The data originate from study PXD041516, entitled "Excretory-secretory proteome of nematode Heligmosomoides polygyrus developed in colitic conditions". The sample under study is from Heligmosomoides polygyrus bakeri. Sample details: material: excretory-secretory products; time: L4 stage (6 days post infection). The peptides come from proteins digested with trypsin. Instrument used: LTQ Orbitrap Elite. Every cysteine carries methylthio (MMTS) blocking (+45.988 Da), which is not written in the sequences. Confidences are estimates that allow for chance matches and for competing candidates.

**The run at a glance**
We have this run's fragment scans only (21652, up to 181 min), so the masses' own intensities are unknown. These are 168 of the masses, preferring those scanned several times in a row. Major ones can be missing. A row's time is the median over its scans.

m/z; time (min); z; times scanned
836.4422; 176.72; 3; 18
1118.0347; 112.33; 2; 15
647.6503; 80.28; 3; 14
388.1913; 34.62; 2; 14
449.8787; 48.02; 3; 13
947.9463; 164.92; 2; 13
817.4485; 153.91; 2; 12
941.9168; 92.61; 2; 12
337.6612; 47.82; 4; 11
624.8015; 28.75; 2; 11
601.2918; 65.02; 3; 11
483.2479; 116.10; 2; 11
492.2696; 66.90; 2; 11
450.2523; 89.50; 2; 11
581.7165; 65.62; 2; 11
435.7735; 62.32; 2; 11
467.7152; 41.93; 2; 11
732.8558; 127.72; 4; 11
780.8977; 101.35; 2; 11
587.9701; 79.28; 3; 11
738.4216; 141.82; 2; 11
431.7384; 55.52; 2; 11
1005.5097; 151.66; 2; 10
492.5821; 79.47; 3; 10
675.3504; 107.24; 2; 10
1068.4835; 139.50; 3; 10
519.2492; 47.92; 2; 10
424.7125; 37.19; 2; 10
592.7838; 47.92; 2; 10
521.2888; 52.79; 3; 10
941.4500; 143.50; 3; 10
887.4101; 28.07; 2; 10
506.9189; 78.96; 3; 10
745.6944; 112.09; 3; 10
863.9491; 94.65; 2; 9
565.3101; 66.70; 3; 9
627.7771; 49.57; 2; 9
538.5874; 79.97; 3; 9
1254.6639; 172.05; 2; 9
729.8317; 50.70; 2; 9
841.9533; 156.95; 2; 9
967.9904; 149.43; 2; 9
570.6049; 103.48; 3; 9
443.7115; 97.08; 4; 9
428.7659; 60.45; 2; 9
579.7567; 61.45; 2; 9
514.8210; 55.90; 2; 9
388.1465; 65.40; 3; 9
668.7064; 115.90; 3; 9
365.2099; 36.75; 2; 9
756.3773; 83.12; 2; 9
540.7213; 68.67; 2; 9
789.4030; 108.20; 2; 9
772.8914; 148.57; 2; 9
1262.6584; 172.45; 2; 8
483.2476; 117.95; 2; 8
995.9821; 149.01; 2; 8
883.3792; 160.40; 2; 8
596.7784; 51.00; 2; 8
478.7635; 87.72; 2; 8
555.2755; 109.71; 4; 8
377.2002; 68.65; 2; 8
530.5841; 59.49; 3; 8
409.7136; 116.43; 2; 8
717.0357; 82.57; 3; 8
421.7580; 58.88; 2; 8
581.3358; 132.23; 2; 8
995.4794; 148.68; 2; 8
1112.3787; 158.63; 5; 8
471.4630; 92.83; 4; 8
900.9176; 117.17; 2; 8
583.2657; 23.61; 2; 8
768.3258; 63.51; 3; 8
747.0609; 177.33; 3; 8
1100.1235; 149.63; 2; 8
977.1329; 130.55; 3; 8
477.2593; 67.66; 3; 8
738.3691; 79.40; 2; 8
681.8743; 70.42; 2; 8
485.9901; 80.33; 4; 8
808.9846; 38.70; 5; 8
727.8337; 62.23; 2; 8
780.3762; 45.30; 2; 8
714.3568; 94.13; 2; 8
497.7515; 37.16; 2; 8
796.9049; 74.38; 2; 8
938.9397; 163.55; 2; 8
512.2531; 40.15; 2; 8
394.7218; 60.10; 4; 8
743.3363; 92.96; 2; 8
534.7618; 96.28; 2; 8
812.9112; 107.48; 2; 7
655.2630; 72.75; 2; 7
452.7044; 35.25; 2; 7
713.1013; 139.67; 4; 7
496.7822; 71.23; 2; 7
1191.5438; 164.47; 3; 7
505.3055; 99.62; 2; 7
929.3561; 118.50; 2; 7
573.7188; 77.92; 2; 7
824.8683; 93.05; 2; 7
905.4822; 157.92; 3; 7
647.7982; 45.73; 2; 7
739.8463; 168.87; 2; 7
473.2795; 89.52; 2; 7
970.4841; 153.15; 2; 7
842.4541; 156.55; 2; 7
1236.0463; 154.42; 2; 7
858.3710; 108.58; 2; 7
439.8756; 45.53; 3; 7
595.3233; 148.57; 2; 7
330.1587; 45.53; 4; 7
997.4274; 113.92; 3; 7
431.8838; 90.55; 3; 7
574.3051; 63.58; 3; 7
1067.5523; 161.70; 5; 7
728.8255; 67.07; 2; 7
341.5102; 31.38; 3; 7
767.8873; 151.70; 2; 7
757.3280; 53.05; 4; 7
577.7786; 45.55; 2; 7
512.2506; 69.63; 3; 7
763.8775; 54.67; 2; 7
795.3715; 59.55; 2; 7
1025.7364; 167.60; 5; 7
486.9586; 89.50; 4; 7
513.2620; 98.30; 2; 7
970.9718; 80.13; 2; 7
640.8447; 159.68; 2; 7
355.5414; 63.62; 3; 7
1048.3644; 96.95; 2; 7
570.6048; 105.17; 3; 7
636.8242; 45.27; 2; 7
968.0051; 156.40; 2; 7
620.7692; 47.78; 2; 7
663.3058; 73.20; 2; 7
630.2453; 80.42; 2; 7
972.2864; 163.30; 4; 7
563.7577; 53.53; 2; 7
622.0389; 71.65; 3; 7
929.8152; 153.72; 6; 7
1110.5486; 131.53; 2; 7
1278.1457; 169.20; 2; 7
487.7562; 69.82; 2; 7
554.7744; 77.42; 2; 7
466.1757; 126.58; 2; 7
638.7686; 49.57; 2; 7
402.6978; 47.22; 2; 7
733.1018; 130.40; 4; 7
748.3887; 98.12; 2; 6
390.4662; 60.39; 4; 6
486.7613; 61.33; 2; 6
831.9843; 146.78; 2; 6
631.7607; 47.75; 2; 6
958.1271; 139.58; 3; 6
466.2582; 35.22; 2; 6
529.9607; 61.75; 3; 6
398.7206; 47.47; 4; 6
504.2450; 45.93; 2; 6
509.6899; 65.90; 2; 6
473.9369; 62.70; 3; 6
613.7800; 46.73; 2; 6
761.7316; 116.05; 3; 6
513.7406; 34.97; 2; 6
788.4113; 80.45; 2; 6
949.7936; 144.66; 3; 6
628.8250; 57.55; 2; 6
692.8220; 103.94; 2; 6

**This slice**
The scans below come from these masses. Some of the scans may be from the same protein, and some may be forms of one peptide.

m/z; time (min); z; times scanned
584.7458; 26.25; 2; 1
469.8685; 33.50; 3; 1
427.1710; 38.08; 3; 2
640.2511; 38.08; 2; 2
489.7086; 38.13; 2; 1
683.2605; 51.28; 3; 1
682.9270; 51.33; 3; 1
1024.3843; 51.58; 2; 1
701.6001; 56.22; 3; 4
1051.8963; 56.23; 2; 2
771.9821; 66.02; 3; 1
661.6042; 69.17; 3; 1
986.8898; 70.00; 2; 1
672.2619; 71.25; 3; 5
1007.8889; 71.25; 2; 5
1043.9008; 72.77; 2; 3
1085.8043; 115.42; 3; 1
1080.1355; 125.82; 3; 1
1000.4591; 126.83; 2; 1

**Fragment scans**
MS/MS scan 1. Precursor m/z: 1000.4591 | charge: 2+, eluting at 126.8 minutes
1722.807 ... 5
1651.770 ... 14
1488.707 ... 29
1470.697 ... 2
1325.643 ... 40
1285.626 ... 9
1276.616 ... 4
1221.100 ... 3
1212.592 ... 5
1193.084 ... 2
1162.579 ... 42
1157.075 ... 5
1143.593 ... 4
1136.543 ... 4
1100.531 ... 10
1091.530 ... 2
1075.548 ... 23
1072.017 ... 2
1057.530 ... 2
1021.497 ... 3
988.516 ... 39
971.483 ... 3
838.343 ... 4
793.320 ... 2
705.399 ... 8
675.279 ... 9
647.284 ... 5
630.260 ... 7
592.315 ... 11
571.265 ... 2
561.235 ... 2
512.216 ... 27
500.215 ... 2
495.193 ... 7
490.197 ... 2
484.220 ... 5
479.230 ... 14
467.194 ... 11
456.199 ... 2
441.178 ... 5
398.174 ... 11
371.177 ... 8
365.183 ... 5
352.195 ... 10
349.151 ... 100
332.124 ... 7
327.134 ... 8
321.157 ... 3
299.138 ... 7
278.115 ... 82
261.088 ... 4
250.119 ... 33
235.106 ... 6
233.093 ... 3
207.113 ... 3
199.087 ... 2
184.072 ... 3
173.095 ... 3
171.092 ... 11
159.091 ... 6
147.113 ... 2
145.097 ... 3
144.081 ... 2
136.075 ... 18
Explained peaks: 147.11 = y1 +K, 365.18 = y3 +SM, 479.23 = y4 +N, 592.32 = y5 +I, 705.40 = y6 +I, 988.52 = y9 +PAD, 1075.55 = y10 +S, 1162.58 = y11 +S, 1325.64 = y12 +Y, 1488.71 = y13 +Y, 1651.77 = y14 +Y, 1722.81 = y15 +A, 278.12 = b2 +NY, 349.15 = b3 +A, 512.22 = b4 +Y, 675.28 = b5 +Y, 838.34 = b6 +Y, 971.48 = y9-NH3, 1057.53 = y10-H2O, 1470.70 = y13-H2O, 261.09 = b2-NH3, 332.12 = b3-NH3, 495.19 = b4-NH3, 250.12 = a2, 321.16 = a3, 484.22 = a4, 647.28 = a5, 207.11 = internal-YA-CO, 235.11 = internal-YA, 299.14 = internal-YY-CO, 327.13 = internal-YY, 398.17 = internal-YAY, 490.20 = internal-YYY, 561.24 = internal-YAYY, 136.08 = immonium Y
Sequences that fit: {"NYAYYYSSPADIINSMK": "almost certain, 99%"}

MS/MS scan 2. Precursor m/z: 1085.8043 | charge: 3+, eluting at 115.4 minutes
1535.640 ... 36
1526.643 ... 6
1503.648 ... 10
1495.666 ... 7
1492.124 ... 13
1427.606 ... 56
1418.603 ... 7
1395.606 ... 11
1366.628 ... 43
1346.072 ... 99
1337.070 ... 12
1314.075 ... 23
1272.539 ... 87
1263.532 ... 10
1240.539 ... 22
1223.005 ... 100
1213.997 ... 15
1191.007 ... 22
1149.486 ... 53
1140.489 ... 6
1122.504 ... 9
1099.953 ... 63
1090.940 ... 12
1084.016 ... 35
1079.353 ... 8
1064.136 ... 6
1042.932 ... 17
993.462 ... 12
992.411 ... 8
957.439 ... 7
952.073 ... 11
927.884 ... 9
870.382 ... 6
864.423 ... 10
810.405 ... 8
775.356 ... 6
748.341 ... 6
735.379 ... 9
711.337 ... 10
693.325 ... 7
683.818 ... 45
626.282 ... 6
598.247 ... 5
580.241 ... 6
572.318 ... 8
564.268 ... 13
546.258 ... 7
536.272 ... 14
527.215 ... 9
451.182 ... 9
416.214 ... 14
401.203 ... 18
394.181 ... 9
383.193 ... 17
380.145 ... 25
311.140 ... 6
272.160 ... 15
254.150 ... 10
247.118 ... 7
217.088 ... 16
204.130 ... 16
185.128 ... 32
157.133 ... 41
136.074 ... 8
Explained peaks: 416.21 = y4, 572.32 = y5 +R, 735.38 = y6 +Y, 864.42 = y7 +E, 993.46 = y8 +E, 1122.50 = y9 +E, 1366.63 = y11 +PF, 683.82 = y11++, 1495.67 = y12 +E, 748.34 = y12++, 870.38 = y14++ +DE, 927.88 = y15++ +D, 992.41 = y16++ +E, 1042.93 = y17++ +T, 1099.95 = y18++ +N, 1149.49 = y19++ +V, 1223.01 = y20++ +M[+15.9949], 1272.54 = y21++ +V, 1346.07 = y22++ +F, 1427.61 = y23++ +Y, 1492.12 = y24++ +E, 1535.64 = y25++ +S, 185.13 = b2 +AL, 272.16 = b3 +S, 401.20 = b4 +E, 564.27 = b5 +Y, 711.34 = b6 +F, 810.41 = b7 +V, 957.44 = b8 +M[+15.9949], 626.28 = y10-H2O++, 1090.94 = y18-H2O++, 1140.49 = y19-H2O++, 1191.01 = y20-CH4SO++, 1214.00 = y20-H2O++, 1240.54 = y21-CH4SO++, 1263.53 = y21-H2O++, 1314.08 = y22-CH4SO++, 1337.07 = y22-H2O++, 1395.61 = y23-CH4SO++, 1418.60 = y23-H2O++, 1503.65 = y25-CH4SO++, 1526.64 = y25-H2O++, 254.15 = b3-H2O, 383.19 = b4-H2O, 546.26 = b5-H2O, 693.33 = b6-H2O, 157.13 = a2, 536.27 = a5, 1064.14 = parent-CH4SO+++, 311.14 = internal-YF, 380.15 = internal-SEY, 394.18 = internal-FVM[+15.9949], 527.22 = internal-SEYF, 136.07 = immonium Y
Sequences that fit: {"ALSEYFVM[+15.9949]VNTEDDEEPFEEEYRPDGK selected as M+1": "almost certain, 99%"}

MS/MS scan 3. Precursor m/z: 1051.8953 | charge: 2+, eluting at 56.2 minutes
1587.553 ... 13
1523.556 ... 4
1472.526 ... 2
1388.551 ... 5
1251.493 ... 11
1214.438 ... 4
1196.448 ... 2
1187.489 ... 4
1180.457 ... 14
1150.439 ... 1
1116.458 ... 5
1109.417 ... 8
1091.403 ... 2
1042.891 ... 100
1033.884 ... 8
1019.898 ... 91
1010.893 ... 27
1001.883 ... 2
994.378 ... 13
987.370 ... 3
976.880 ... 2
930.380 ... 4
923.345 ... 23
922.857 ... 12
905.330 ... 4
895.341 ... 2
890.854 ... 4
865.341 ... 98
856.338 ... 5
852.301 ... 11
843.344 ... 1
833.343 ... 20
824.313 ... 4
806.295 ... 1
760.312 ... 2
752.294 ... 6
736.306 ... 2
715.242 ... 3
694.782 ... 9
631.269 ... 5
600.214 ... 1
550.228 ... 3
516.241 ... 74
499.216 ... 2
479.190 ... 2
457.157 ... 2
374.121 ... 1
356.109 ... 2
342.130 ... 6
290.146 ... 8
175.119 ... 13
Explained peaks: 175.12 = y1 +R, 290.15 = y2 +D, 516.24 = y4 +PE, 631.27 = y5 +D, 760.31 = y6 +E, 994.38 = y8 +SM[+15.9949], 1180.46 = y9 +W, 1251.49 = y10 +A, 1388.55 = y11 +H, 694.78 = y11++, 752.29 = y12++ +D, 865.34 = y14++ +PE, 922.86 = y15++ +D, 987.37 = y16++ +E, 374.12 = b3 +EED, 600.21 = b5 +PE, 715.24 = b6 +D, 852.30 = b7 +H, 923.35 = b8 +A, 1109.42 = b9 +W, 1196.45 = b10 +S, 1472.53 = b12 +M[+15.9949]E, 1587.55 = b13 +D, 499.22 = y4-NH3, 843.34 = y7-CH4SO, 930.38 = y8-CH4SO, 1116.46 = y9-CH4SO, 1187.49 = y10-CH4SO, 833.34 = y14-CH4SO++, 856.34 = y14-H2O++, 890.85 = y15-CH4SO++, 356.11 = b3-H2O, 905.33 = b8-H2O, 1091.40 = b9-H2O, 1523.56 = b13-CH4SO, 895.34 = a8, 1019.90 = parent-CH4SO++, 1042.89 = parent-H2O++, 342.13 = internal-EDP, 457.16 = internal-DPED, 479.19 = internal-PEDH, 550.23 = internal-PEDHA, 736.31 = internal-PEDHAW
Sequences that fit: {"EEDPEDHAWSM[+15.9949]EDPEDR": "almost certain, 99%"}

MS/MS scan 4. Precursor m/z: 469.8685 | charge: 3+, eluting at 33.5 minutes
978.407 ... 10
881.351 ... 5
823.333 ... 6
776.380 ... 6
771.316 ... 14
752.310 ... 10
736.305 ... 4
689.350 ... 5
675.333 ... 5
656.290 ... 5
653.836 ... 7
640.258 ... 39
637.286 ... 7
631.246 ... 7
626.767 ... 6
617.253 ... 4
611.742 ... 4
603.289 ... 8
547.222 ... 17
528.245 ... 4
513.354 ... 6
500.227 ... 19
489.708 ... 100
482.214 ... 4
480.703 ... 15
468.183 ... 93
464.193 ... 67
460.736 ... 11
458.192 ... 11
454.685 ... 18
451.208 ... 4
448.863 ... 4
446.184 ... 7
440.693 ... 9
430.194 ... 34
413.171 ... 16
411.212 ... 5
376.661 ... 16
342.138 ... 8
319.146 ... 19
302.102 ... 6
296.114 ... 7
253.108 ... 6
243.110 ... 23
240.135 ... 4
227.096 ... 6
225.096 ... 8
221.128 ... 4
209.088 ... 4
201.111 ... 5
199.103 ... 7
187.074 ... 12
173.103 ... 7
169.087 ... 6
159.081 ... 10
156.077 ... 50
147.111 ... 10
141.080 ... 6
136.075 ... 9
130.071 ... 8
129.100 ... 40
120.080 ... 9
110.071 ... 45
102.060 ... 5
Explained peaks: 156.08 = y1 +H, 243.11 = y2 +S, 500.23 = y4 +AW, 637.29 = y5 +H, 319.15 = y5++, 752.31 = y6 +D, 376.66 = y6++, 881.35 = y7 +E, 978.41 = y8 +P, 489.71 = y8++, 547.22 = y9++ +D, 611.74 = y10++ +E, 640.26 = y11++ +G, 430.19 = b4, 656.29 = b6 +PE, 771.32 = b7 +D, 626.77 = b11++, 225.10 = y2-H2O, 482.21 = y4-H2O, 480.70 = y8-H2O++, 631.25 = y11-H2O++, 413.17 = b4-NH3, 464.19 = parent-NH3+++, 736.31 = internal-PEDHAW, 110.07 = immonium H
Sequences that fit: {"KGEDPEDHAWSH": "almost certain, 99%"}

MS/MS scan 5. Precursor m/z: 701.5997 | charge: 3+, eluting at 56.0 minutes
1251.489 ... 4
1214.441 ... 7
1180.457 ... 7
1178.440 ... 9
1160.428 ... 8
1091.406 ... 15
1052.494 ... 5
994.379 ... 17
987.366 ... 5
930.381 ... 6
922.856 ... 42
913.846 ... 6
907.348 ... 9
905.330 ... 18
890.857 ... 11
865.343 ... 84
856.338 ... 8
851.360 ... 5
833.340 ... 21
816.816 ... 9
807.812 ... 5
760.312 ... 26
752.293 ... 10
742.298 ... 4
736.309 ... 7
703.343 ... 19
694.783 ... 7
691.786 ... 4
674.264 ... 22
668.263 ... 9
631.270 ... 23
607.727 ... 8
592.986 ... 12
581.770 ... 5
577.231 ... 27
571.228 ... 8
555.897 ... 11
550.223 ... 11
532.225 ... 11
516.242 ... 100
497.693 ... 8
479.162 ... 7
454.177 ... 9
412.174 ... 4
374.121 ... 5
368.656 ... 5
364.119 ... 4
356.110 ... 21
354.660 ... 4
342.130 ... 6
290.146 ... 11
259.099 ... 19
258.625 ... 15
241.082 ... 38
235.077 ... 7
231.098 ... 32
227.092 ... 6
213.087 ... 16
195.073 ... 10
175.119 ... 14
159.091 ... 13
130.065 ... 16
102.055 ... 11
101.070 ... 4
Same neutral mass as scan 3, in a different charge state and at about the same time. The peaks in common include scan 3's y6, y8, y9, y10, y11++, y12++, y14++ and y15++.
Explained peaks: 175.12 = y1 +R, 290.15 = y2 +D, 516.24 = y4 +PE, 258.63 = y4++, 631.27 = y5 +D, 760.31 = y6 +E, 907.35 = y7 +M[+15.9949], 454.18 = y7++, 994.38 = y8 +S, 497.69 = y8++, 1180.46 = y9 +W, 1251.49 = y10 +A, 694.78 = y11++ +H, 752.29 = y12++ +D, 816.82 = y13++ +E, 865.34 = y14++ +P, 577.23 = y14+++, 922.86 = y15++ +D, 374.12 = b3 +EED, 742.30 = y6-H2O, 930.38 = y8-CH4SO, 807.81 = y13-H2O++, 833.34 = y14-CH4SO++, 856.34 = y14-H2O++, 890.86 = y15-CH4SO++, 913.85 = y15-H2O++, 241.08 = b2-H2O, 356.11 = b3-H2O, 905.33 = b8-H2O, 1091.41 = b9-H2O, 1178.44 = b10-H2O, 102.06 = a1, 231.10 = a2, 213.09 = internal-DP, 235.08 = internal-SM[+15.9949], 342.13 = internal-EDP, 364.12 = internal-SM[+15.9949]E, 550.22 = internal-PEDHA, 736.31 = internal-PEDHAW, 159.09 = immonium W
Sequences that fit: {"EEDPEDHAWSM[+15.9949]EDPEDR": "almost certain, 99%"}

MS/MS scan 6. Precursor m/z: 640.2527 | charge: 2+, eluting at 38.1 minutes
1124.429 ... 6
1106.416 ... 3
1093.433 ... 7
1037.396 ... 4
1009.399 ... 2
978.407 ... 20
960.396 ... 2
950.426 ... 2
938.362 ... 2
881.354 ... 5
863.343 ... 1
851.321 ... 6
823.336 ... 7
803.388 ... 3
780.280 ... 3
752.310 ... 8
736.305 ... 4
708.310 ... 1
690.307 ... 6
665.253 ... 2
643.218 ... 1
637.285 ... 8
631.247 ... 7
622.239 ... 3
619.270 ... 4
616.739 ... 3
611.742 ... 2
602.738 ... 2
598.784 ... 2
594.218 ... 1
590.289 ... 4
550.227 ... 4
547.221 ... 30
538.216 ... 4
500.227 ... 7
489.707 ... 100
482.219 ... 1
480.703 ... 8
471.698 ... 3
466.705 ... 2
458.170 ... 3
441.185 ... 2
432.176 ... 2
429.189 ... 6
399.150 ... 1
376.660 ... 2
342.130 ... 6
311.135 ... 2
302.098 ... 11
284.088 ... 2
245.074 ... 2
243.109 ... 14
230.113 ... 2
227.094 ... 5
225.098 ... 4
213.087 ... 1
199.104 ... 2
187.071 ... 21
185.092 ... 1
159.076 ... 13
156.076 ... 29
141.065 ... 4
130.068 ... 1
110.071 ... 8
Relative to scan 4, this peptide measures about 128.09 Da lighter. The peaks in common include scan 4's y5, y6, y6++, y7, y8, y8++, y9++ and y10++. Shifted by that mass: that scan's b4 to 302.10 (b3 here), b7 to 643.22 (b6 here).
Explained peaks: 156.08 = y1 +H, 243.11 = y2 +S, 429.19 = y3 +W, 500.23 = y4 +A, 637.29 = y5 +H, 752.31 = y6 +D, 376.66 = y6++, 881.35 = y7 +E, 441.19 = y7++, 978.41 = y8 +P, 489.71 = y8++, 1093.43 = y9 +D, 547.22 = y9++, 611.74 = y10++ +E, 187.07 = b2 +GE, 302.10 = b3 +D, 399.15 = b4 +P, 643.22 = b6 +ED, 780.28 = b7 +H, 851.32 = b8 +A, 1037.40 = b9 +W, 1124.43 = b10 +S, 225.10 = y2-H2O, 482.22 = y4-H2O, 619.27 = y5-H2O, 863.34 = y7-H2O, 432.18 = y7-H2O++, 960.40 = y8-H2O, 480.70 = y8-H2O++, 538.22 = y9-H2O++, 602.74 = y10-H2O++, 284.09 = b3-H2O, 1106.42 = b10-H2O, 159.08 = a2, 1009.40 = a9, 631.25 = parent-H2O++, 185.09 = internal-DP-CO, 213.09 = internal-DP, 342.13 = internal-EDP, 550.23 = internal-PEDHA, 736.31 = internal-PEDHAW, 110.07 = immonium H
Sequences that fit: {"GEDPEDHAWSH": "almost certain, 99%"}

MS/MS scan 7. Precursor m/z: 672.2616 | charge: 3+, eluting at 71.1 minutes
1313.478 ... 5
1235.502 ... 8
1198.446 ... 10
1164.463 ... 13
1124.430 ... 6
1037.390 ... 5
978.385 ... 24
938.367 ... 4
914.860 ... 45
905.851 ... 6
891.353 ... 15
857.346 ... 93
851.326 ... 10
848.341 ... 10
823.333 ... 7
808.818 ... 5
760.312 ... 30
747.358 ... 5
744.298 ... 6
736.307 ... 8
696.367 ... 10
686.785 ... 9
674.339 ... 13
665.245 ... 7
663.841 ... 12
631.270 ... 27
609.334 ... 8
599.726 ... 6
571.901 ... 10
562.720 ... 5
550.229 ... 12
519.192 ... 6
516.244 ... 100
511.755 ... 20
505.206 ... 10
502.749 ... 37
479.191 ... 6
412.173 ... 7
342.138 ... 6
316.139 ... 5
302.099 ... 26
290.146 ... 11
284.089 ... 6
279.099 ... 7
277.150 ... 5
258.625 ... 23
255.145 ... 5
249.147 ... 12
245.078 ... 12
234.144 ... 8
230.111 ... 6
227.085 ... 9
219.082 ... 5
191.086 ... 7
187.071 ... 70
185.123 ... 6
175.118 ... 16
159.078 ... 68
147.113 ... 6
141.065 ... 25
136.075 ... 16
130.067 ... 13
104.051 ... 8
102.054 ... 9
Explained peaks: 175.12 = y1 +R, 290.15 = y2 +D, 516.24 = y4 +PE, 258.63 = y4++, 631.27 = y5 +D, 316.14 = y5++, 760.31 = y6 +E, 891.35 = y7 +M, 978.39 = y8 +S, 1164.46 = y9 +W, 1235.50 = y10 +A, 686.79 = y11++ +H, 744.30 = y12++ +D, 808.82 = y13++ +E, 857.35 = y14++ +P, 571.90 = y14+++, 914.86 = y15++ +D, 187.07 = b2 +GE, 302.10 = b3 +D, 851.33 = b8, 1037.39 = b9 +W, 1124.43 = b10 +S, 562.72 = b10++, 848.34 = y14-H2O++, 905.85 = y15-H2O++, 284.09 = b3-H2O, 159.08 = a2, 191.09 = internal-SM-CO, 219.08 = internal-SM, 245.08 = internal-ED, 479.19 = internal-PEDH, 550.23 = internal-PEDHA, 736.31 = internal-PEDHAW, 102.05 = immonium E, 104.05 = immonium M
Sequences that fit: {"GEDPEDHAWSMEDPEDR": "almost certain, 99%"}

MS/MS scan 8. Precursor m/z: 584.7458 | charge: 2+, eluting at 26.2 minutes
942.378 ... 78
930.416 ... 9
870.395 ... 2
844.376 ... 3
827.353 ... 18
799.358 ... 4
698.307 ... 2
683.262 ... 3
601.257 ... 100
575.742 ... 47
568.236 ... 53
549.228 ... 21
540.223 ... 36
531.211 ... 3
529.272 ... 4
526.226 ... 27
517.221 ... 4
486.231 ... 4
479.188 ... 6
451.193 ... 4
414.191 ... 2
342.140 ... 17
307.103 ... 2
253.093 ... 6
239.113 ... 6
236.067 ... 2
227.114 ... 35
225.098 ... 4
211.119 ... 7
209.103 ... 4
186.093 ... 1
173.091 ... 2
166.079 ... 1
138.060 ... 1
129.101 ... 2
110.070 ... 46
Explained peaks: 227.11 = y2 +HA, 342.14 = y3 +D, 568.24 = y5 +PE, 683.26 = y6 +D, 549.23 = y9++ +REE, 486.23 = b4, 601.26 = b5 +D, 698.31 = b6 +P, 827.35 = b7 +E, 942.38 = b8 +D, 540.22 = b9++ +H, 209.10 = y2-H2O, 211.12 = b2-NH3, 799.36 = a7, 575.74 = parent-H2O++, 225.10 = internal-DH-CO, 253.09 = internal-DH, 479.19 = internal-PEDH, 110.07 = immonium H
Sequences that fit: {"AREEDPEDHA": "almost certain, 99%"}

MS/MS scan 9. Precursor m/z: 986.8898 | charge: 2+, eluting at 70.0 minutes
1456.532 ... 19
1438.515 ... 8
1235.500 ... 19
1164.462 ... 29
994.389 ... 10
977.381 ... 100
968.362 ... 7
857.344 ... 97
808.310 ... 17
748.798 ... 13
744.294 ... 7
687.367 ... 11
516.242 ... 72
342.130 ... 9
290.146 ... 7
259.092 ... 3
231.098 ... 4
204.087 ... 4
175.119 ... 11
Explained peaks: 175.12 = y1 +R, 290.15 = y2 +D, 516.24 = y4 +PE, 1164.46 = y9, 1235.50 = y10 +A, 744.29 = y12++ +DH, 857.34 = y14++ +PE, 259.09 = b2 +EE, 808.31 = b7, 994.39 = b8 +W, 1456.53 = b12, 1438.52 = b12-H2O, 231.10 = a2, 977.38 = parent-H2O++, 342.13 = internal-PED
Sequences that fit: {"EEPEDHAWSMEDPEDR selected as M+1": "almost certain, 99%"}

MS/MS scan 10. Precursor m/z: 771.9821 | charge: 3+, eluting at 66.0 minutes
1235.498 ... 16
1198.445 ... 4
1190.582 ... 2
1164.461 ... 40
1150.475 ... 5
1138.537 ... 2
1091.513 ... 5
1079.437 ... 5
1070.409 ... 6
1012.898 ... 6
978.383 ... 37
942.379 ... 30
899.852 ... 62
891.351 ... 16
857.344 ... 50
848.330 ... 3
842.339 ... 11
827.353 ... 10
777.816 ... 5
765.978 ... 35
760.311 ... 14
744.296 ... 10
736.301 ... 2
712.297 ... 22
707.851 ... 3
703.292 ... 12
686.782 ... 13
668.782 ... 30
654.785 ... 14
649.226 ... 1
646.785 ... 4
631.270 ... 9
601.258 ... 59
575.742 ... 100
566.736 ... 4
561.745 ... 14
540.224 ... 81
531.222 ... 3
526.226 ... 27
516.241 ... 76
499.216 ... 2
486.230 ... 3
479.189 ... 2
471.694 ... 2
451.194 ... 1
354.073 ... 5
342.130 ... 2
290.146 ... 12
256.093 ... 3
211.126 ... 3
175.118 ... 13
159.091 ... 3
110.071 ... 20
Against scan 8, this peptide measures about 1145.45 Da heavier. The peaks in common include scan 8's b4, b5, b7, b8 and b9++.
Explained peaks: 175.12 = y1 +R, 290.15 = y2 +D, 516.24 = y4 +PE, 631.27 = y5 +D, 760.31 = y6 +E, 891.35 = y7 +M, 978.38 = y8 +S, 1164.46 = y9 +W, 1235.50 = y10 +A, 686.78 = y11++ +H, 744.30 = y12++ +D, 857.34 = y14++ +PE, 486.23 = b4, 601.26 = b5 +D, 827.35 = b7 +PE, 942.38 = b8 +D, 471.69 = b8++, 1079.44 = b9 +H, 540.22 = b9++, 1150.48 = b10 +A, 575.74 = b10++, 668.78 = b11++ +W, 712.30 = b12++ +S, 777.82 = b13++ +M, 842.34 = b14++ +E, 899.85 = b15++ +D, 1012.90 = b17++ +PE, 1070.41 = b18++ +D, 499.22 = y4-NH3, 848.33 = y14-H2O++, 531.22 = b9-H2O++, 566.74 = b10-H2O++, 703.29 = b12-H2O++, 765.98 = parent-H2O+++, 342.13 = internal-EDP, 479.19 = internal-PEDH, 736.30 = internal-PEDHAW, 110.07 = immonium H, 159.09 = immonium W
Sequences that fit: {"AREEDPEDHAWSMEDPEDR": "almost certain, 99%"}

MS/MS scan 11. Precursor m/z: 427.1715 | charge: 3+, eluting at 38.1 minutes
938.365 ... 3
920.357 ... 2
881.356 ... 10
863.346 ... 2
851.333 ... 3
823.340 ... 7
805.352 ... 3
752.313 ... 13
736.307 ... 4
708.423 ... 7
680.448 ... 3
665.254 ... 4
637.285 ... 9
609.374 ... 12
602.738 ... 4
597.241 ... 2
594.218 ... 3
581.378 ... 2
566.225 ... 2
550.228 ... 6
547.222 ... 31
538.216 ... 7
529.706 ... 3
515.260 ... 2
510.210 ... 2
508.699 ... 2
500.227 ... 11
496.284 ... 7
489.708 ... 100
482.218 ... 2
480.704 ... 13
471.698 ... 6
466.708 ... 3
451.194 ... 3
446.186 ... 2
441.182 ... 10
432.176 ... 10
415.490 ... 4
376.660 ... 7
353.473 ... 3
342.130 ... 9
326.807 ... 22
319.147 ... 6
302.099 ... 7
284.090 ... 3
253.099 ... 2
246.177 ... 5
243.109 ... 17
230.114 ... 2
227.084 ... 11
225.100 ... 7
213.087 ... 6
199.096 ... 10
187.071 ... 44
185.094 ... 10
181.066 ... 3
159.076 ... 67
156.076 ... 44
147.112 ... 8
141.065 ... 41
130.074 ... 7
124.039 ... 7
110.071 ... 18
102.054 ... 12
Same neutral mass as scan 6, at another charge and at about the same time. Shared peaks include that scan's y4, y5, y6, y6++, y7, y7++, y8++ and y9++.
Explained peaks: 156.08 = y1 +H, 243.11 = y2 +S, 500.23 = y4 +AW, 637.29 = y5 +H, 319.15 = y5++, 752.31 = y6 +D, 376.66 = y6++, 881.36 = y7 +E, 441.18 = y7++, 489.71 = y8++ +P, 326.81 = y8+++, 547.22 = y9++ +D, 187.07 = b2 +GE, 302.10 = b3 +D, 225.10 = y2-H2O, 482.22 = y4-H2O, 863.35 = y7-H2O, 432.18 = y7-H2O++, 480.70 = y8-H2O++, 538.22 = y9-H2O++, 602.74 = y10-H2O++, 284.09 = b3-H2O, 159.08 = a2, 185.09 = internal-DP-CO, 213.09 = internal-DP, 342.13 = internal-EDP, 510.21 = internal-DHAW, 550.23 = internal-PEDHA, 736.31 = internal-PEDHAW, 102.05 = immonium E, 110.07 = immonium H
Sequences that fit: {"GEDPEDHAWSH": "almost certain, 99%"}

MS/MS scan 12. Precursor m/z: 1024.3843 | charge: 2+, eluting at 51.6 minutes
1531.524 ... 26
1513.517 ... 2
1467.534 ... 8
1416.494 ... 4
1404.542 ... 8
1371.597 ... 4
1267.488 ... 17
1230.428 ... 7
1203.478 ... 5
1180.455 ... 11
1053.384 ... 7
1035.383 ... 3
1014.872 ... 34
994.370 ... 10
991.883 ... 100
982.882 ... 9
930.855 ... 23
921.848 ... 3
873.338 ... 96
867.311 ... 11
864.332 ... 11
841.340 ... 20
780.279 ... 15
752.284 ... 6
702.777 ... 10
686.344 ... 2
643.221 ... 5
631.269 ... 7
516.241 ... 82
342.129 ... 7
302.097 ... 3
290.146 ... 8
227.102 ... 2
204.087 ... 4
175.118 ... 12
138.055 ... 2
Explained peaks: 175.12 = y1 +R, 290.15 = y2 +D, 516.24 = y4 +PE, 631.27 = y5 +D, 994.37 = y8 +SM[+15.9949]E, 1180.46 = y9 +W, 1267.49 = y10 +S, 1404.54 = y11 +H, 702.78 = y11++, 873.34 = y14++ +PED, 930.86 = y15++ +D, 302.10 = b3 +GED, 643.22 = b6 +PED, 780.28 = b7 +H, 867.31 = b8 +S, 1053.38 = b9 +W, 1416.49 = b12 +SM[+15.9949]E, 1531.52 = b13 +D, 841.34 = y14-CH4SO++, 864.33 = y14-H2O++, 921.85 = y15-H2O++, 1035.38 = b9-H2O, 1467.53 = b13-CH4SO, 1513.52 = b13-H2O, 752.28 = a7, 991.88 = parent-CH4SO++, 1014.87 = parent-H2O++, 227.10 = internal-PE, 342.13 = internal-EDP
Sequences that fit: {"GEDPEDHSWSM[+15.9949]EDPEDR selected as M+1": "almost certain, 99%"}

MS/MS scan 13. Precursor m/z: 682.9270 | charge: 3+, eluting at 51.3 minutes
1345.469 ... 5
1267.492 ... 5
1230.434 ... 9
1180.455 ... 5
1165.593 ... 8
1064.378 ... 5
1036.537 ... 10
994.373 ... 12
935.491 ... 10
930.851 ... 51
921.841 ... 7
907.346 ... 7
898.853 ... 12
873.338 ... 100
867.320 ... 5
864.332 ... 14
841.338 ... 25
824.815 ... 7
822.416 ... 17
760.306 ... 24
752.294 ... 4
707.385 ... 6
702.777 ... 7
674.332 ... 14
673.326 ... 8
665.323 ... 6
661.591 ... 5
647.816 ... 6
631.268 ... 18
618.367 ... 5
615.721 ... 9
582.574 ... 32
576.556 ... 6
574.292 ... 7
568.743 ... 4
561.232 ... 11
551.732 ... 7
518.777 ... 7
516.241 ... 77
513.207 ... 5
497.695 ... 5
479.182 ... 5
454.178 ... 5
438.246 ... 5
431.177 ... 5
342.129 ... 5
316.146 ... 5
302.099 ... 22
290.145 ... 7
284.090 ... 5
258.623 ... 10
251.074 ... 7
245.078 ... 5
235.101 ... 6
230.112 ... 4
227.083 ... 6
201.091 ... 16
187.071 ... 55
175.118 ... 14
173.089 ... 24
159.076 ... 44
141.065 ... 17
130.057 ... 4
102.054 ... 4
Explained peaks: 175.12 = y1 +R, 290.15 = y2 +D, 516.24 = y4 +PE, 258.62 = y4++, 631.27 = y5 +D, 760.31 = y6 +E, 907.35 = y7 +M[+15.9949], 454.18 = y7++, 994.37 = y8 +S, 497.70 = y8++, 1180.46 = y9 +W, 1267.49 = y10 +S, 702.78 = y11++ +H, 824.82 = y13++ +ED, 873.34 = y14++ +P, 930.85 = y15++ +D, 187.07 = b2 +GE, 302.10 = b3 +D, 867.32 = b8, 201.09 = y3-H2O++, 841.34 = y14-CH4SO++, 864.33 = y14-H2O++, 898.85 = y15-CH4SO++, 921.84 = y15-H2O++, 284.09 = b3-H2O, 159.08 = a2, 661.59 = parent-CH4SO+++, 245.08 = internal-ED, 342.13 = internal-EDP, 752.29 = internal-PEDHSW, 102.05 = immonium E
Sequences that fit: {"GEDPEDHSWSM[+15.9949]EDPEDR": "almost certain, 99%"}

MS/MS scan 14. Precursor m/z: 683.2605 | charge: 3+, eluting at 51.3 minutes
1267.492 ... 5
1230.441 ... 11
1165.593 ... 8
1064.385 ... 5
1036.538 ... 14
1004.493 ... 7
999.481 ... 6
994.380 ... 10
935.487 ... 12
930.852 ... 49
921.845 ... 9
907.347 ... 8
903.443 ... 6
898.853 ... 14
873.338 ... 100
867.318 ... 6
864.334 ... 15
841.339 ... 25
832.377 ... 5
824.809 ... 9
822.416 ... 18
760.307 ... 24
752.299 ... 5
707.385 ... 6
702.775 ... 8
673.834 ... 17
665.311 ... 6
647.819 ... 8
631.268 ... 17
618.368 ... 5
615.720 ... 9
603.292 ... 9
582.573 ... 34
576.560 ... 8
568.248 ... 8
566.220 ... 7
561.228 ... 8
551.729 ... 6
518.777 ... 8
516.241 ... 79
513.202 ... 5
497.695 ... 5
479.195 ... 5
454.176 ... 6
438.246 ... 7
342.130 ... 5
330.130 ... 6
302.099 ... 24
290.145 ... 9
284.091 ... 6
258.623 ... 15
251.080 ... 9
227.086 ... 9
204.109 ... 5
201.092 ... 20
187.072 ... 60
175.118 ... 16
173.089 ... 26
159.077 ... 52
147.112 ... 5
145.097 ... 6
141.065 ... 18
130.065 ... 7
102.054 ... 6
Explained peaks: 175.12 = y1 +R, 290.15 = y2 +D, 516.24 = y4 +PE, 258.62 = y4++, 631.27 = y5 +D, 760.31 = y6 +E, 907.35 = y7 +M[+15.9949], 454.18 = y7++, 994.38 = y8 +S, 497.70 = y8++, 1267.49 = y10 +SW, 702.78 = y11++ +H, 824.81 = y13++ +ED, 873.34 = y14++ +P, 930.85 = y15++ +D, 187.07 = b2 +GE, 302.10 = b3 +D, 867.32 = b8, 201.09 = y3-H2O++, 841.34 = y14-CH4SO++, 864.33 = y14-H2O++, 898.85 = y15-CH4SO++, 921.85 = y15-H2O++, 284.09 = b3-H2O, 159.08 = a2, 342.13 = internal-EDP, 566.22 = internal-PEDHS, 752.30 = internal-PEDHSW, 102.05 = immonium E
Sequences that fit: {"GEDPEDHSWSM[+15.9949]EDPEDR selected as M+1": "almost certain, 99%"}

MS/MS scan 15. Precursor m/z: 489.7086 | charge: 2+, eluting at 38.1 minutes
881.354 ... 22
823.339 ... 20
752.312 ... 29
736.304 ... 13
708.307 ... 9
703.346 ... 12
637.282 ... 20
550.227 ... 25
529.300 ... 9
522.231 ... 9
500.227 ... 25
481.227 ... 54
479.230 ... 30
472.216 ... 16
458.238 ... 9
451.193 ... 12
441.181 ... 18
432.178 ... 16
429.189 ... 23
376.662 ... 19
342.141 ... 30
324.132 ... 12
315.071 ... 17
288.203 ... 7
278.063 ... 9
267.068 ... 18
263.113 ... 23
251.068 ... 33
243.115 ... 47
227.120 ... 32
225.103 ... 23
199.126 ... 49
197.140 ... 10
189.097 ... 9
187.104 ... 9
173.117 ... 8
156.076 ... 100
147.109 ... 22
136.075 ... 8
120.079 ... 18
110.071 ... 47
Relative to scan 6, this peptide measures about 301.09 Da lighter. The peaks in common include scan 6's y1, y3, y4, y5, y6, y6++, y7 and y7++. Shifted by that mass: scan 6's b8 to 550.23 (b5 here), b9 to 736.30 (b6 here), b10 to 823.34 (b7 here).
Explained peaks: 156.08 = y1 +H, 429.19 = y3 +WS, 500.23 = y4 +A, 637.28 = y5 +H, 752.31 = y6 +D, 376.66 = y6++, 881.35 = y7 +E, 441.18 = y7++, 550.23 = b5, 736.30 = b6 +W, 823.34 = b7 +S, 432.18 = y7-H2O++, 522.23 = a5, 708.31 = a6, 324.13 = internal-DHA, 110.07 = immonium H
Sequences that fit: {"PEDHAWSH": "almost certain, 99%"}

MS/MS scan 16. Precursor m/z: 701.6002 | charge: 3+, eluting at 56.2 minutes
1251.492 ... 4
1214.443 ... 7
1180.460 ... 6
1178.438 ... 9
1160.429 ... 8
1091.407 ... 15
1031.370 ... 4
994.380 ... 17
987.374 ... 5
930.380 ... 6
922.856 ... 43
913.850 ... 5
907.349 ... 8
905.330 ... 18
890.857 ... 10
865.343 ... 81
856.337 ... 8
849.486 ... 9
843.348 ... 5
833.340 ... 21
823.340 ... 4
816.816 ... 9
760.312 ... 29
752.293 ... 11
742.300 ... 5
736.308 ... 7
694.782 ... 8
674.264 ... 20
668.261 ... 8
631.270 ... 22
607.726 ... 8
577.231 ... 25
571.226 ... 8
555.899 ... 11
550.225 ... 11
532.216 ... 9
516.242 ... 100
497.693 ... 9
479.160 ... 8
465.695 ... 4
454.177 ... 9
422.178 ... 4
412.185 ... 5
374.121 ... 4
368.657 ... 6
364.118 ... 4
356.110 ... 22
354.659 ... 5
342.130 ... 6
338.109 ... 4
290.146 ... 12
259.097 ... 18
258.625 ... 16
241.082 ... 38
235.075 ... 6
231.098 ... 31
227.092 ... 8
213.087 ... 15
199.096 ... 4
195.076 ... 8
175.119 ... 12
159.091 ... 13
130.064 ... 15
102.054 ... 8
Same precursor as scan 5 and at about the same time. Shared peaks include scan 5's y9, y10, y11++, y12++, y13++, y14++, y14+++ and y15++.
Explained peaks: 175.12 = y1 +R, 290.15 = y2 +D, 516.24 = y4 +PE, 258.63 = y4++, 631.27 = y5 +D, 760.31 = y6 +E, 907.35 = y7 +M[+15.9949], 454.18 = y7++, 994.38 = y8 +S, 497.69 = y8++, 1180.46 = y9 +W, 1251.49 = y10 +A, 694.78 = y11++ +H, 752.29 = y12++ +D, 816.82 = y13++ +E, 865.34 = y14++ +P, 577.23 = y14+++, 922.86 = y15++ +D, 987.37 = y16++ +E, 374.12 = b3 +EED, 742.30 = y6-H2O, 843.35 = y7-CH4SO, 422.18 = y7-CH4SO++, 930.38 = y8-CH4SO, 465.70 = y8-CH4SO++, 833.34 = y14-CH4SO++, 856.34 = y14-H2O++, 890.86 = y15-CH4SO++, 913.85 = y15-H2O++, 241.08 = b2-H2O, 356.11 = b3-H2O, 905.33 = b8-H2O, 1091.41 = b9-H2O, 1178.44 = b10-H2O, 102.05 = a1, 231.10 = a2, 213.09 = internal-DP, 235.08 = internal-SM[+15.9949], 342.13 = internal-EDP, 364.12 = internal-SM[+15.9949]E, 550.23 = internal-PEDHA, 736.31 = internal-PEDHAW, 159.09 = immonium W
Sequences that fit: {"EEDPEDHAWSM[+15.9949]EDPEDR": "almost certain, 99%"}

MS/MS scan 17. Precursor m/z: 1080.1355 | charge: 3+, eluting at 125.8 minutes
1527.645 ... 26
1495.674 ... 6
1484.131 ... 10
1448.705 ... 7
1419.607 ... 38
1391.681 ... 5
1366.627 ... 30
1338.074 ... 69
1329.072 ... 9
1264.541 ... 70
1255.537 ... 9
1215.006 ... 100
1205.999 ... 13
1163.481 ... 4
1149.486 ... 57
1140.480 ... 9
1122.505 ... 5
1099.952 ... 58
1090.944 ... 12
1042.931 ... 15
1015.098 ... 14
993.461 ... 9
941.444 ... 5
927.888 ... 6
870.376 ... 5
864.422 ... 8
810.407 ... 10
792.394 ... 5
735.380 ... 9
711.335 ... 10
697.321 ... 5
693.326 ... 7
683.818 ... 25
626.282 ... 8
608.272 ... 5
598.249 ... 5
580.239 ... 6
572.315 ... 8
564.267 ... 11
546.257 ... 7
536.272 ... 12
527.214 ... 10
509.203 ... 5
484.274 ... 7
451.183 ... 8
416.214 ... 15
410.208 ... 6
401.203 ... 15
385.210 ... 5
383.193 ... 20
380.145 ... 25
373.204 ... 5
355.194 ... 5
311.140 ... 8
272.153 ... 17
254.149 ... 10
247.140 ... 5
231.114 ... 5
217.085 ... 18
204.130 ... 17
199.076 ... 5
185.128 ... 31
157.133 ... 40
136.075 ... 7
Explained peaks: 416.21 = y4, 572.32 = y5 +R, 735.38 = y6 +Y, 864.42 = y7 +E, 993.46 = y8 +E, 1122.51 = y9 +E, 1366.63 = y11 +PF, 683.82 = y11++, 1495.67 = y12 +E, 870.38 = y14++ +DE, 927.89 = y15++ +D, 1042.93 = y17++ +TE, 1099.95 = y18++ +N, 1149.49 = y19++ +V, 1215.01 = y20++ +M, 1264.54 = y21++ +V, 1338.07 = y22++ +F, 1419.61 = y23++ +Y, 1484.13 = y24++ +E, 1527.65 = y25++ +S, 185.13 = b2 +AL, 401.20 = b4 +SE, 564.27 = b5 +Y, 711.34 = b6 +F, 810.41 = b7 +V, 941.44 = b8 +M, 626.28 = y10-H2O++, 1090.94 = y18-H2O++, 1140.48 = y19-H2O++, 1206.00 = y20-H2O++, 1255.54 = y21-H2O++, 1329.07 = y22-H2O++, 254.15 = b3-H2O, 383.19 = b4-H2O, 546.26 = b5-H2O, 693.33 = b6-H2O, 792.39 = b7-H2O, 157.13 = a2, 536.27 = a5, 311.14 = internal-YF, 380.15 = internal-SEY, 410.21 = internal-YFV, 527.21 = internal-SEYF, 136.08 = immonium Y
Sequences that fit: {"ALSEYFVMVNTEDDEEPFEEEYRPDGK": "almost certain, 99%"}

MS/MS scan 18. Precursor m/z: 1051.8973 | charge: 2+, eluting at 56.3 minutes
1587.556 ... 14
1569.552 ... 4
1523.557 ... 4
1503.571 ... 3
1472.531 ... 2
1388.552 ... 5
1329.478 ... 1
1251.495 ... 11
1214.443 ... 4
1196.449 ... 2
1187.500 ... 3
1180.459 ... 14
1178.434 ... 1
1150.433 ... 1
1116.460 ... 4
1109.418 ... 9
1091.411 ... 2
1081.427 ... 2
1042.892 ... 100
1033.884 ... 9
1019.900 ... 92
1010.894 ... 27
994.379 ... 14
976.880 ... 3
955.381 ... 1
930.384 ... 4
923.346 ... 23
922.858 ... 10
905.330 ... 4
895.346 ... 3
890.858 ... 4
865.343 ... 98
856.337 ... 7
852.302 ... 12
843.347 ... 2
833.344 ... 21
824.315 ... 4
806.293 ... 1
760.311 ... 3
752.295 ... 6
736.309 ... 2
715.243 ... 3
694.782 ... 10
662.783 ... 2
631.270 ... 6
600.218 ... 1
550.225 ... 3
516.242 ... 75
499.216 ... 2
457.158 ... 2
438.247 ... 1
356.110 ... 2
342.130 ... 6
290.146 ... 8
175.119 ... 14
Same neutral mass as scan 16, in a different charge state and at about the same time. Recurring here: that scan's y6, y8, y9, y10, y11++, y12++, y14++ and y15++.
Explained peaks: 175.12 = y1 +R, 290.15 = y2 +D, 516.24 = y4 +PE, 631.27 = y5 +D, 760.31 = y6 +E, 994.38 = y8 +SM[+15.9949], 1180.46 = y9 +W, 1251.50 = y10 +A, 1388.55 = y11 +H, 694.78 = y11++, 1503.57 = y12 +D, 752.30 = y12++, 865.34 = y14++ +PE, 922.86 = y15++ +D, 600.22 = b5, 715.24 = b6 +D, 852.30 = b7 +H, 923.35 = b8 +A, 1109.42 = b9 +W, 1196.45 = b10 +S, 1472.53 = b12 +M[+15.9949]E, 1587.56 = b13 +D, 499.22 = y4-NH3, 843.35 = y7-CH4SO, 930.38 = y8-CH4SO, 1116.46 = y9-CH4SO, 1187.50 = y10-CH4SO, 662.78 = y11-CH4SO++, 833.34 = y14-CH4SO++, 856.34 = y14-H2O++, 890.86 = y15-CH4SO++, 356.11 = b3-H2O, 905.33 = b8-H2O, 1091.41 = b9-H2O, 1178.43 = b10-H2O, 1523.56 = b13-CH4SO, 1569.55 = b13-H2O, 895.35 = a8, 1081.43 = a9, 1019.90 = parent-CH4SO++, 1042.89 = parent-H2O++, 342.13 = internal-EDP, 457.16 = internal-DPED, 550.23 = internal-PEDHA, 736.31 = internal-PEDHAW
Sequences that fit: {"EEDPEDHAWSM[+15.9949]EDPEDR": "almost certain, 99%"}

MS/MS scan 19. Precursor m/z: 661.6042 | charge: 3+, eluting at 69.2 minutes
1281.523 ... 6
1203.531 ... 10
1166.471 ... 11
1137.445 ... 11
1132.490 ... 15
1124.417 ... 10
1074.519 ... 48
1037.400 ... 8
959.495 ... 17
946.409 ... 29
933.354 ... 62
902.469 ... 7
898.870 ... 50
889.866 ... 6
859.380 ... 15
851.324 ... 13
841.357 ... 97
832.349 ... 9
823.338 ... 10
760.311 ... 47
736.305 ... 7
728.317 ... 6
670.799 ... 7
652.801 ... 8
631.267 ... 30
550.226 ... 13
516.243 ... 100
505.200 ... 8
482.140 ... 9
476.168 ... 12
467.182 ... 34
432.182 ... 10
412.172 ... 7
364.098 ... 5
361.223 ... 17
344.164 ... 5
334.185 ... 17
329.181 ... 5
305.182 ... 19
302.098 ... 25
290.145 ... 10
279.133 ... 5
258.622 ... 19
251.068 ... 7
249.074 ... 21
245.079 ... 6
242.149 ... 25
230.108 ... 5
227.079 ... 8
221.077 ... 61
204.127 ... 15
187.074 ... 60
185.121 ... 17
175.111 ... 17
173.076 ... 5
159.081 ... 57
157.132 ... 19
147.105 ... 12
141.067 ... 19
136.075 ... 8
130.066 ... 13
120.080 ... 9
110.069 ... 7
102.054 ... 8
Explained peaks: 290.15 = y2 +DR, 516.24 = y4 +PE, 258.62 = y4++, 631.27 = y5 +D, 760.31 = y6 +E, 859.38 = y7 +V, 946.41 = y8 +S, 1132.49 = y9 +W, 1203.53 = y10 +A, 670.80 = y11++ +H, 728.32 = y12++ +D, 841.36 = y14++ +PE, 898.87 = y15++ +D, 187.07 = b2 +GE, 302.10 = b3 +D, 851.32 = b8, 1037.40 = b9 +W, 1124.42 = b10 +S, 832.35 = y14-H2O++, 889.87 = y15-H2O++, 245.08 = internal-ED, 550.23 = internal-PEDHA, 736.31 = internal-PEDHAW, 102.05 = immonium E, 110.07 = immonium H
Sequences that fit: {"GEDPEDHAWSVEDPEDR": "almost certain, 99%"}

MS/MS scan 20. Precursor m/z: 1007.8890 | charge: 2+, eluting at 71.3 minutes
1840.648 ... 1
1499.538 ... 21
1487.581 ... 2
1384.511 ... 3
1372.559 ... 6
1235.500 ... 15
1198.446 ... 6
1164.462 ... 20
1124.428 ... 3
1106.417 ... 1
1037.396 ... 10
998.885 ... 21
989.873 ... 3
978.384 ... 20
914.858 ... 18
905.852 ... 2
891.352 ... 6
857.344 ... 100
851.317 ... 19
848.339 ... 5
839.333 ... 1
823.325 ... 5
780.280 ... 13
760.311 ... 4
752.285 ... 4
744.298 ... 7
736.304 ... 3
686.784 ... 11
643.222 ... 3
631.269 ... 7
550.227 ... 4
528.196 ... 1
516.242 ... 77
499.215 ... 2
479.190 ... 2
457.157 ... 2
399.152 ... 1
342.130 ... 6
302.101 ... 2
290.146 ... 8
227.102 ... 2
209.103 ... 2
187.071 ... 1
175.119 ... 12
The same neutral mass as scan 7, in a different charge state and at about the same time. The peaks in common include that scan's y7, y8, y9, y10, y11++, y12++, y14++ and y15++.
Explained peaks: 175.12 = y1 +R, 290.15 = y2 +D, 516.24 = y4 +PE, 631.27 = y5 +D, 760.31 = y6 +E, 891.35 = y7 +M, 978.38 = y8 +S, 1164.46 = y9 +W, 1235.50 = y10 +A, 1372.56 = y11 +H, 686.78 = y11++, 1487.58 = y12 +D, 744.30 = y12++, 857.34 = y14++ +PE, 914.86 = y15++ +D, 187.07 = b2 +GE, 302.10 = b3 +D, 399.15 = b4 +P, 528.20 = b5 +E, 643.22 = b6 +D, 780.28 = b7 +H, 851.32 = b8 +A, 1037.40 = b9 +W, 1124.43 = b10 +S, 1384.51 = b12 +ME, 1499.54 = b13 +D, 1840.65 = b16 +PED, 499.22 = y4-NH3, 848.34 = y14-H2O++, 905.85 = y15-H2O++, 1106.42 = b10-H2O, 752.29 = a7, 823.33 = a8, 998.89 = parent-H2O++, 209.10 = internal-HA, 227.10 = internal-PE, 342.13 = internal-EDP, 457.16 = internal-DPED, 479.19 = internal-PEDH, 550.23 = internal-PEDHA, 736.30 = internal-PEDHAW
Sequences that fit: {"GEDPEDHAWSMEDPEDR": "almost certain, 99%"}

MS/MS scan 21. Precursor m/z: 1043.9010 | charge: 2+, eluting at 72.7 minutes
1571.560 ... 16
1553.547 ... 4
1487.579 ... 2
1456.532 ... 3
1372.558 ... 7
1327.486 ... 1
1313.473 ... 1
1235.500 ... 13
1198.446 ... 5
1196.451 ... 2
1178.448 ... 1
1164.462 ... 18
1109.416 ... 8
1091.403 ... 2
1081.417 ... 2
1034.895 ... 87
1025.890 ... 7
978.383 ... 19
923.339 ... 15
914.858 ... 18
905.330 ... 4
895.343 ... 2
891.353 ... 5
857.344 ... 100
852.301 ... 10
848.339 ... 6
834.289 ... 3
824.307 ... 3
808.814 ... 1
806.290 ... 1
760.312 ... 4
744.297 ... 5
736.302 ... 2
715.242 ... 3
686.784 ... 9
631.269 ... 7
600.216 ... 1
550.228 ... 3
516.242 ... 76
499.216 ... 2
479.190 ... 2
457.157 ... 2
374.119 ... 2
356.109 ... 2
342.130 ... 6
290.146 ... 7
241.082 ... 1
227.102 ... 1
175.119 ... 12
Compared with scan 3, the neutral mass is about 15.99 Da lighter. Shared peaks include scan 3's b8, b9, b10, y1, y2, y4, y5 and y6. Moved by the same mass: that scan's b12 to 1456.53, b13 to 1571.56, y8 to 978.38, y9 to 1164.46, y10 to 1235.50.
Explained peaks: 175.12 = y1 +R, 290.15 = y2 +D, 516.24 = y4 +PE, 631.27 = y5 +D, 760.31 = y6 +E, 891.35 = y7 +M, 978.38 = y8 +S, 1164.46 = y9 +W, 1235.50 = y10 +A, 1372.56 = y11 +H, 686.78 = y11++, 1487.58 = y12 +D, 744.30 = y12++, 808.81 = y13++ +E, 857.34 = y14++ +P, 914.86 = y15++ +D, 374.12 = b3 +EED, 600.22 = b5 +PE, 715.24 = b6 +D, 852.30 = b7 +H, 923.34 = b8 +A, 1109.42 = b9 +W, 1196.45 = b10 +S, 1327.49 = b11 +M, 1456.53 = b12 +E, 1571.56 = b13 +D, 499.22 = y4-NH3, 848.34 = y14-H2O++, 241.08 = b2-H2O, 356.11 = b3-H2O, 834.29 = b7-H2O, 905.33 = b8-H2O, 1091.40 = b9-H2O, 1178.45 = b10-H2O, 1553.55 = b13-H2O, 824.31 = a7, 895.34 = a8, 1081.42 = a9, 1034.90 = parent-H2O++, 227.10 = internal-PE, 342.13 = internal-EDP, 457.16 = internal-DPED, 479.19 = internal-PEDH, 550.23 = internal-PEDHA, 736.30 = internal-PEDHAW
Sequences that fit: {"EEDPEDHAWSMEDPEDR": "almost certain, 99%"}

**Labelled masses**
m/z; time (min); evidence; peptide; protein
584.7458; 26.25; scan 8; AREEDPEDHA; a variant or close relative of Secreted protein (A0A183FRZ5)
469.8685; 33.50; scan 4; KGEDPEDHAWSH; Secreted protein (A0A183FRZ5)
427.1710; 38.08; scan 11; GEDPEDHAWSH; Secreted protein (A0A183FRZ5)
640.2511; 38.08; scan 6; GEDPEDHAWSH; Secreted protein (A0A183FRZ5)
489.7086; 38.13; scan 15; PEDHAWSH; Secreted protein (A0A183FRZ5)
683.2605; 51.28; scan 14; GEDPEDHSWSM[+15.9949]EDPEDR selected as M+1; Secreted protein (A0A183FRZ5)
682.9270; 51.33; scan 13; GEDPEDHSWSM[+15.9949]EDPEDR; Secreted protein (A0A183FRZ5)
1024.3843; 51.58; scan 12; GEDPEDHSWSM[+15.9949]EDPEDR selected as M+1; Secreted protein (A0A183FRZ5)
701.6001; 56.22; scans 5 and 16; EEDPEDHAWSM[+15.9949]EDPEDR; a variant or close relative of Secreted protein (A0A183FRZ5)
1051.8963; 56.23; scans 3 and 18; EEDPEDHAWSM[+15.9949]EDPEDR; a variant or close relative of Secreted protein (A0A183FRZ5)
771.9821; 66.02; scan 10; AREEDPEDHAWSMEDPEDR; a variant or close relative of Secreted protein (A0A183FRZ5)
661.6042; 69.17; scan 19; GEDPEDHAWSVEDPEDR; a variant or close relative of Secreted protein (A0A183FRZ5)
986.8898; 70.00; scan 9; EEPEDHAWSMEDPEDR selected as M+1; Secreted protein (A0A183FRZ5)
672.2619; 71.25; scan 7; GEDPEDHAWSMEDPEDR; Secreted protein (A0A183FRZ5)
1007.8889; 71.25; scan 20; GEDPEDHAWSMEDPEDR; Secreted protein (A0A183FRZ5)
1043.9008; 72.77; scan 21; EEDPEDHAWSMEDPEDR; a variant or close relative of Secreted protein (A0A183FRZ5)
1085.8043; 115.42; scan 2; ALSEYFVM[+15.9949]VNTEDDEEPFEEEYRPDGK selected as M+1; Thioredoxin domain-containing protein (A0A183GEU8)
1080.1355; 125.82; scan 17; ALSEYFVMVNTEDDEEPFEEEYRPDGK; Thioredoxin domain-containing protein (A0A183GEU8)
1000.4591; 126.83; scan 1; NYAYYYSSPADIINSMK; Thioredoxin domain-containing protein (A0A183GEU8)

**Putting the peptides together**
- Scans 1, 2 and 17: 2 peptides of Thioredoxin domain-containing protein (HPBE_LOCUS20885, A0A183GEU8). These scans cover residues 93-119 and 146-162 of its 175 residues.
- Scans 3, 4, 5, 6, 7, 8, 9, 10, 11, 12, 13, 14, 15, 16, 18, 19, 20 and 21: 10 peptides of Secreted protein (HPBE_LOCUS10656, A0A183FRZ5) or of its close relatives.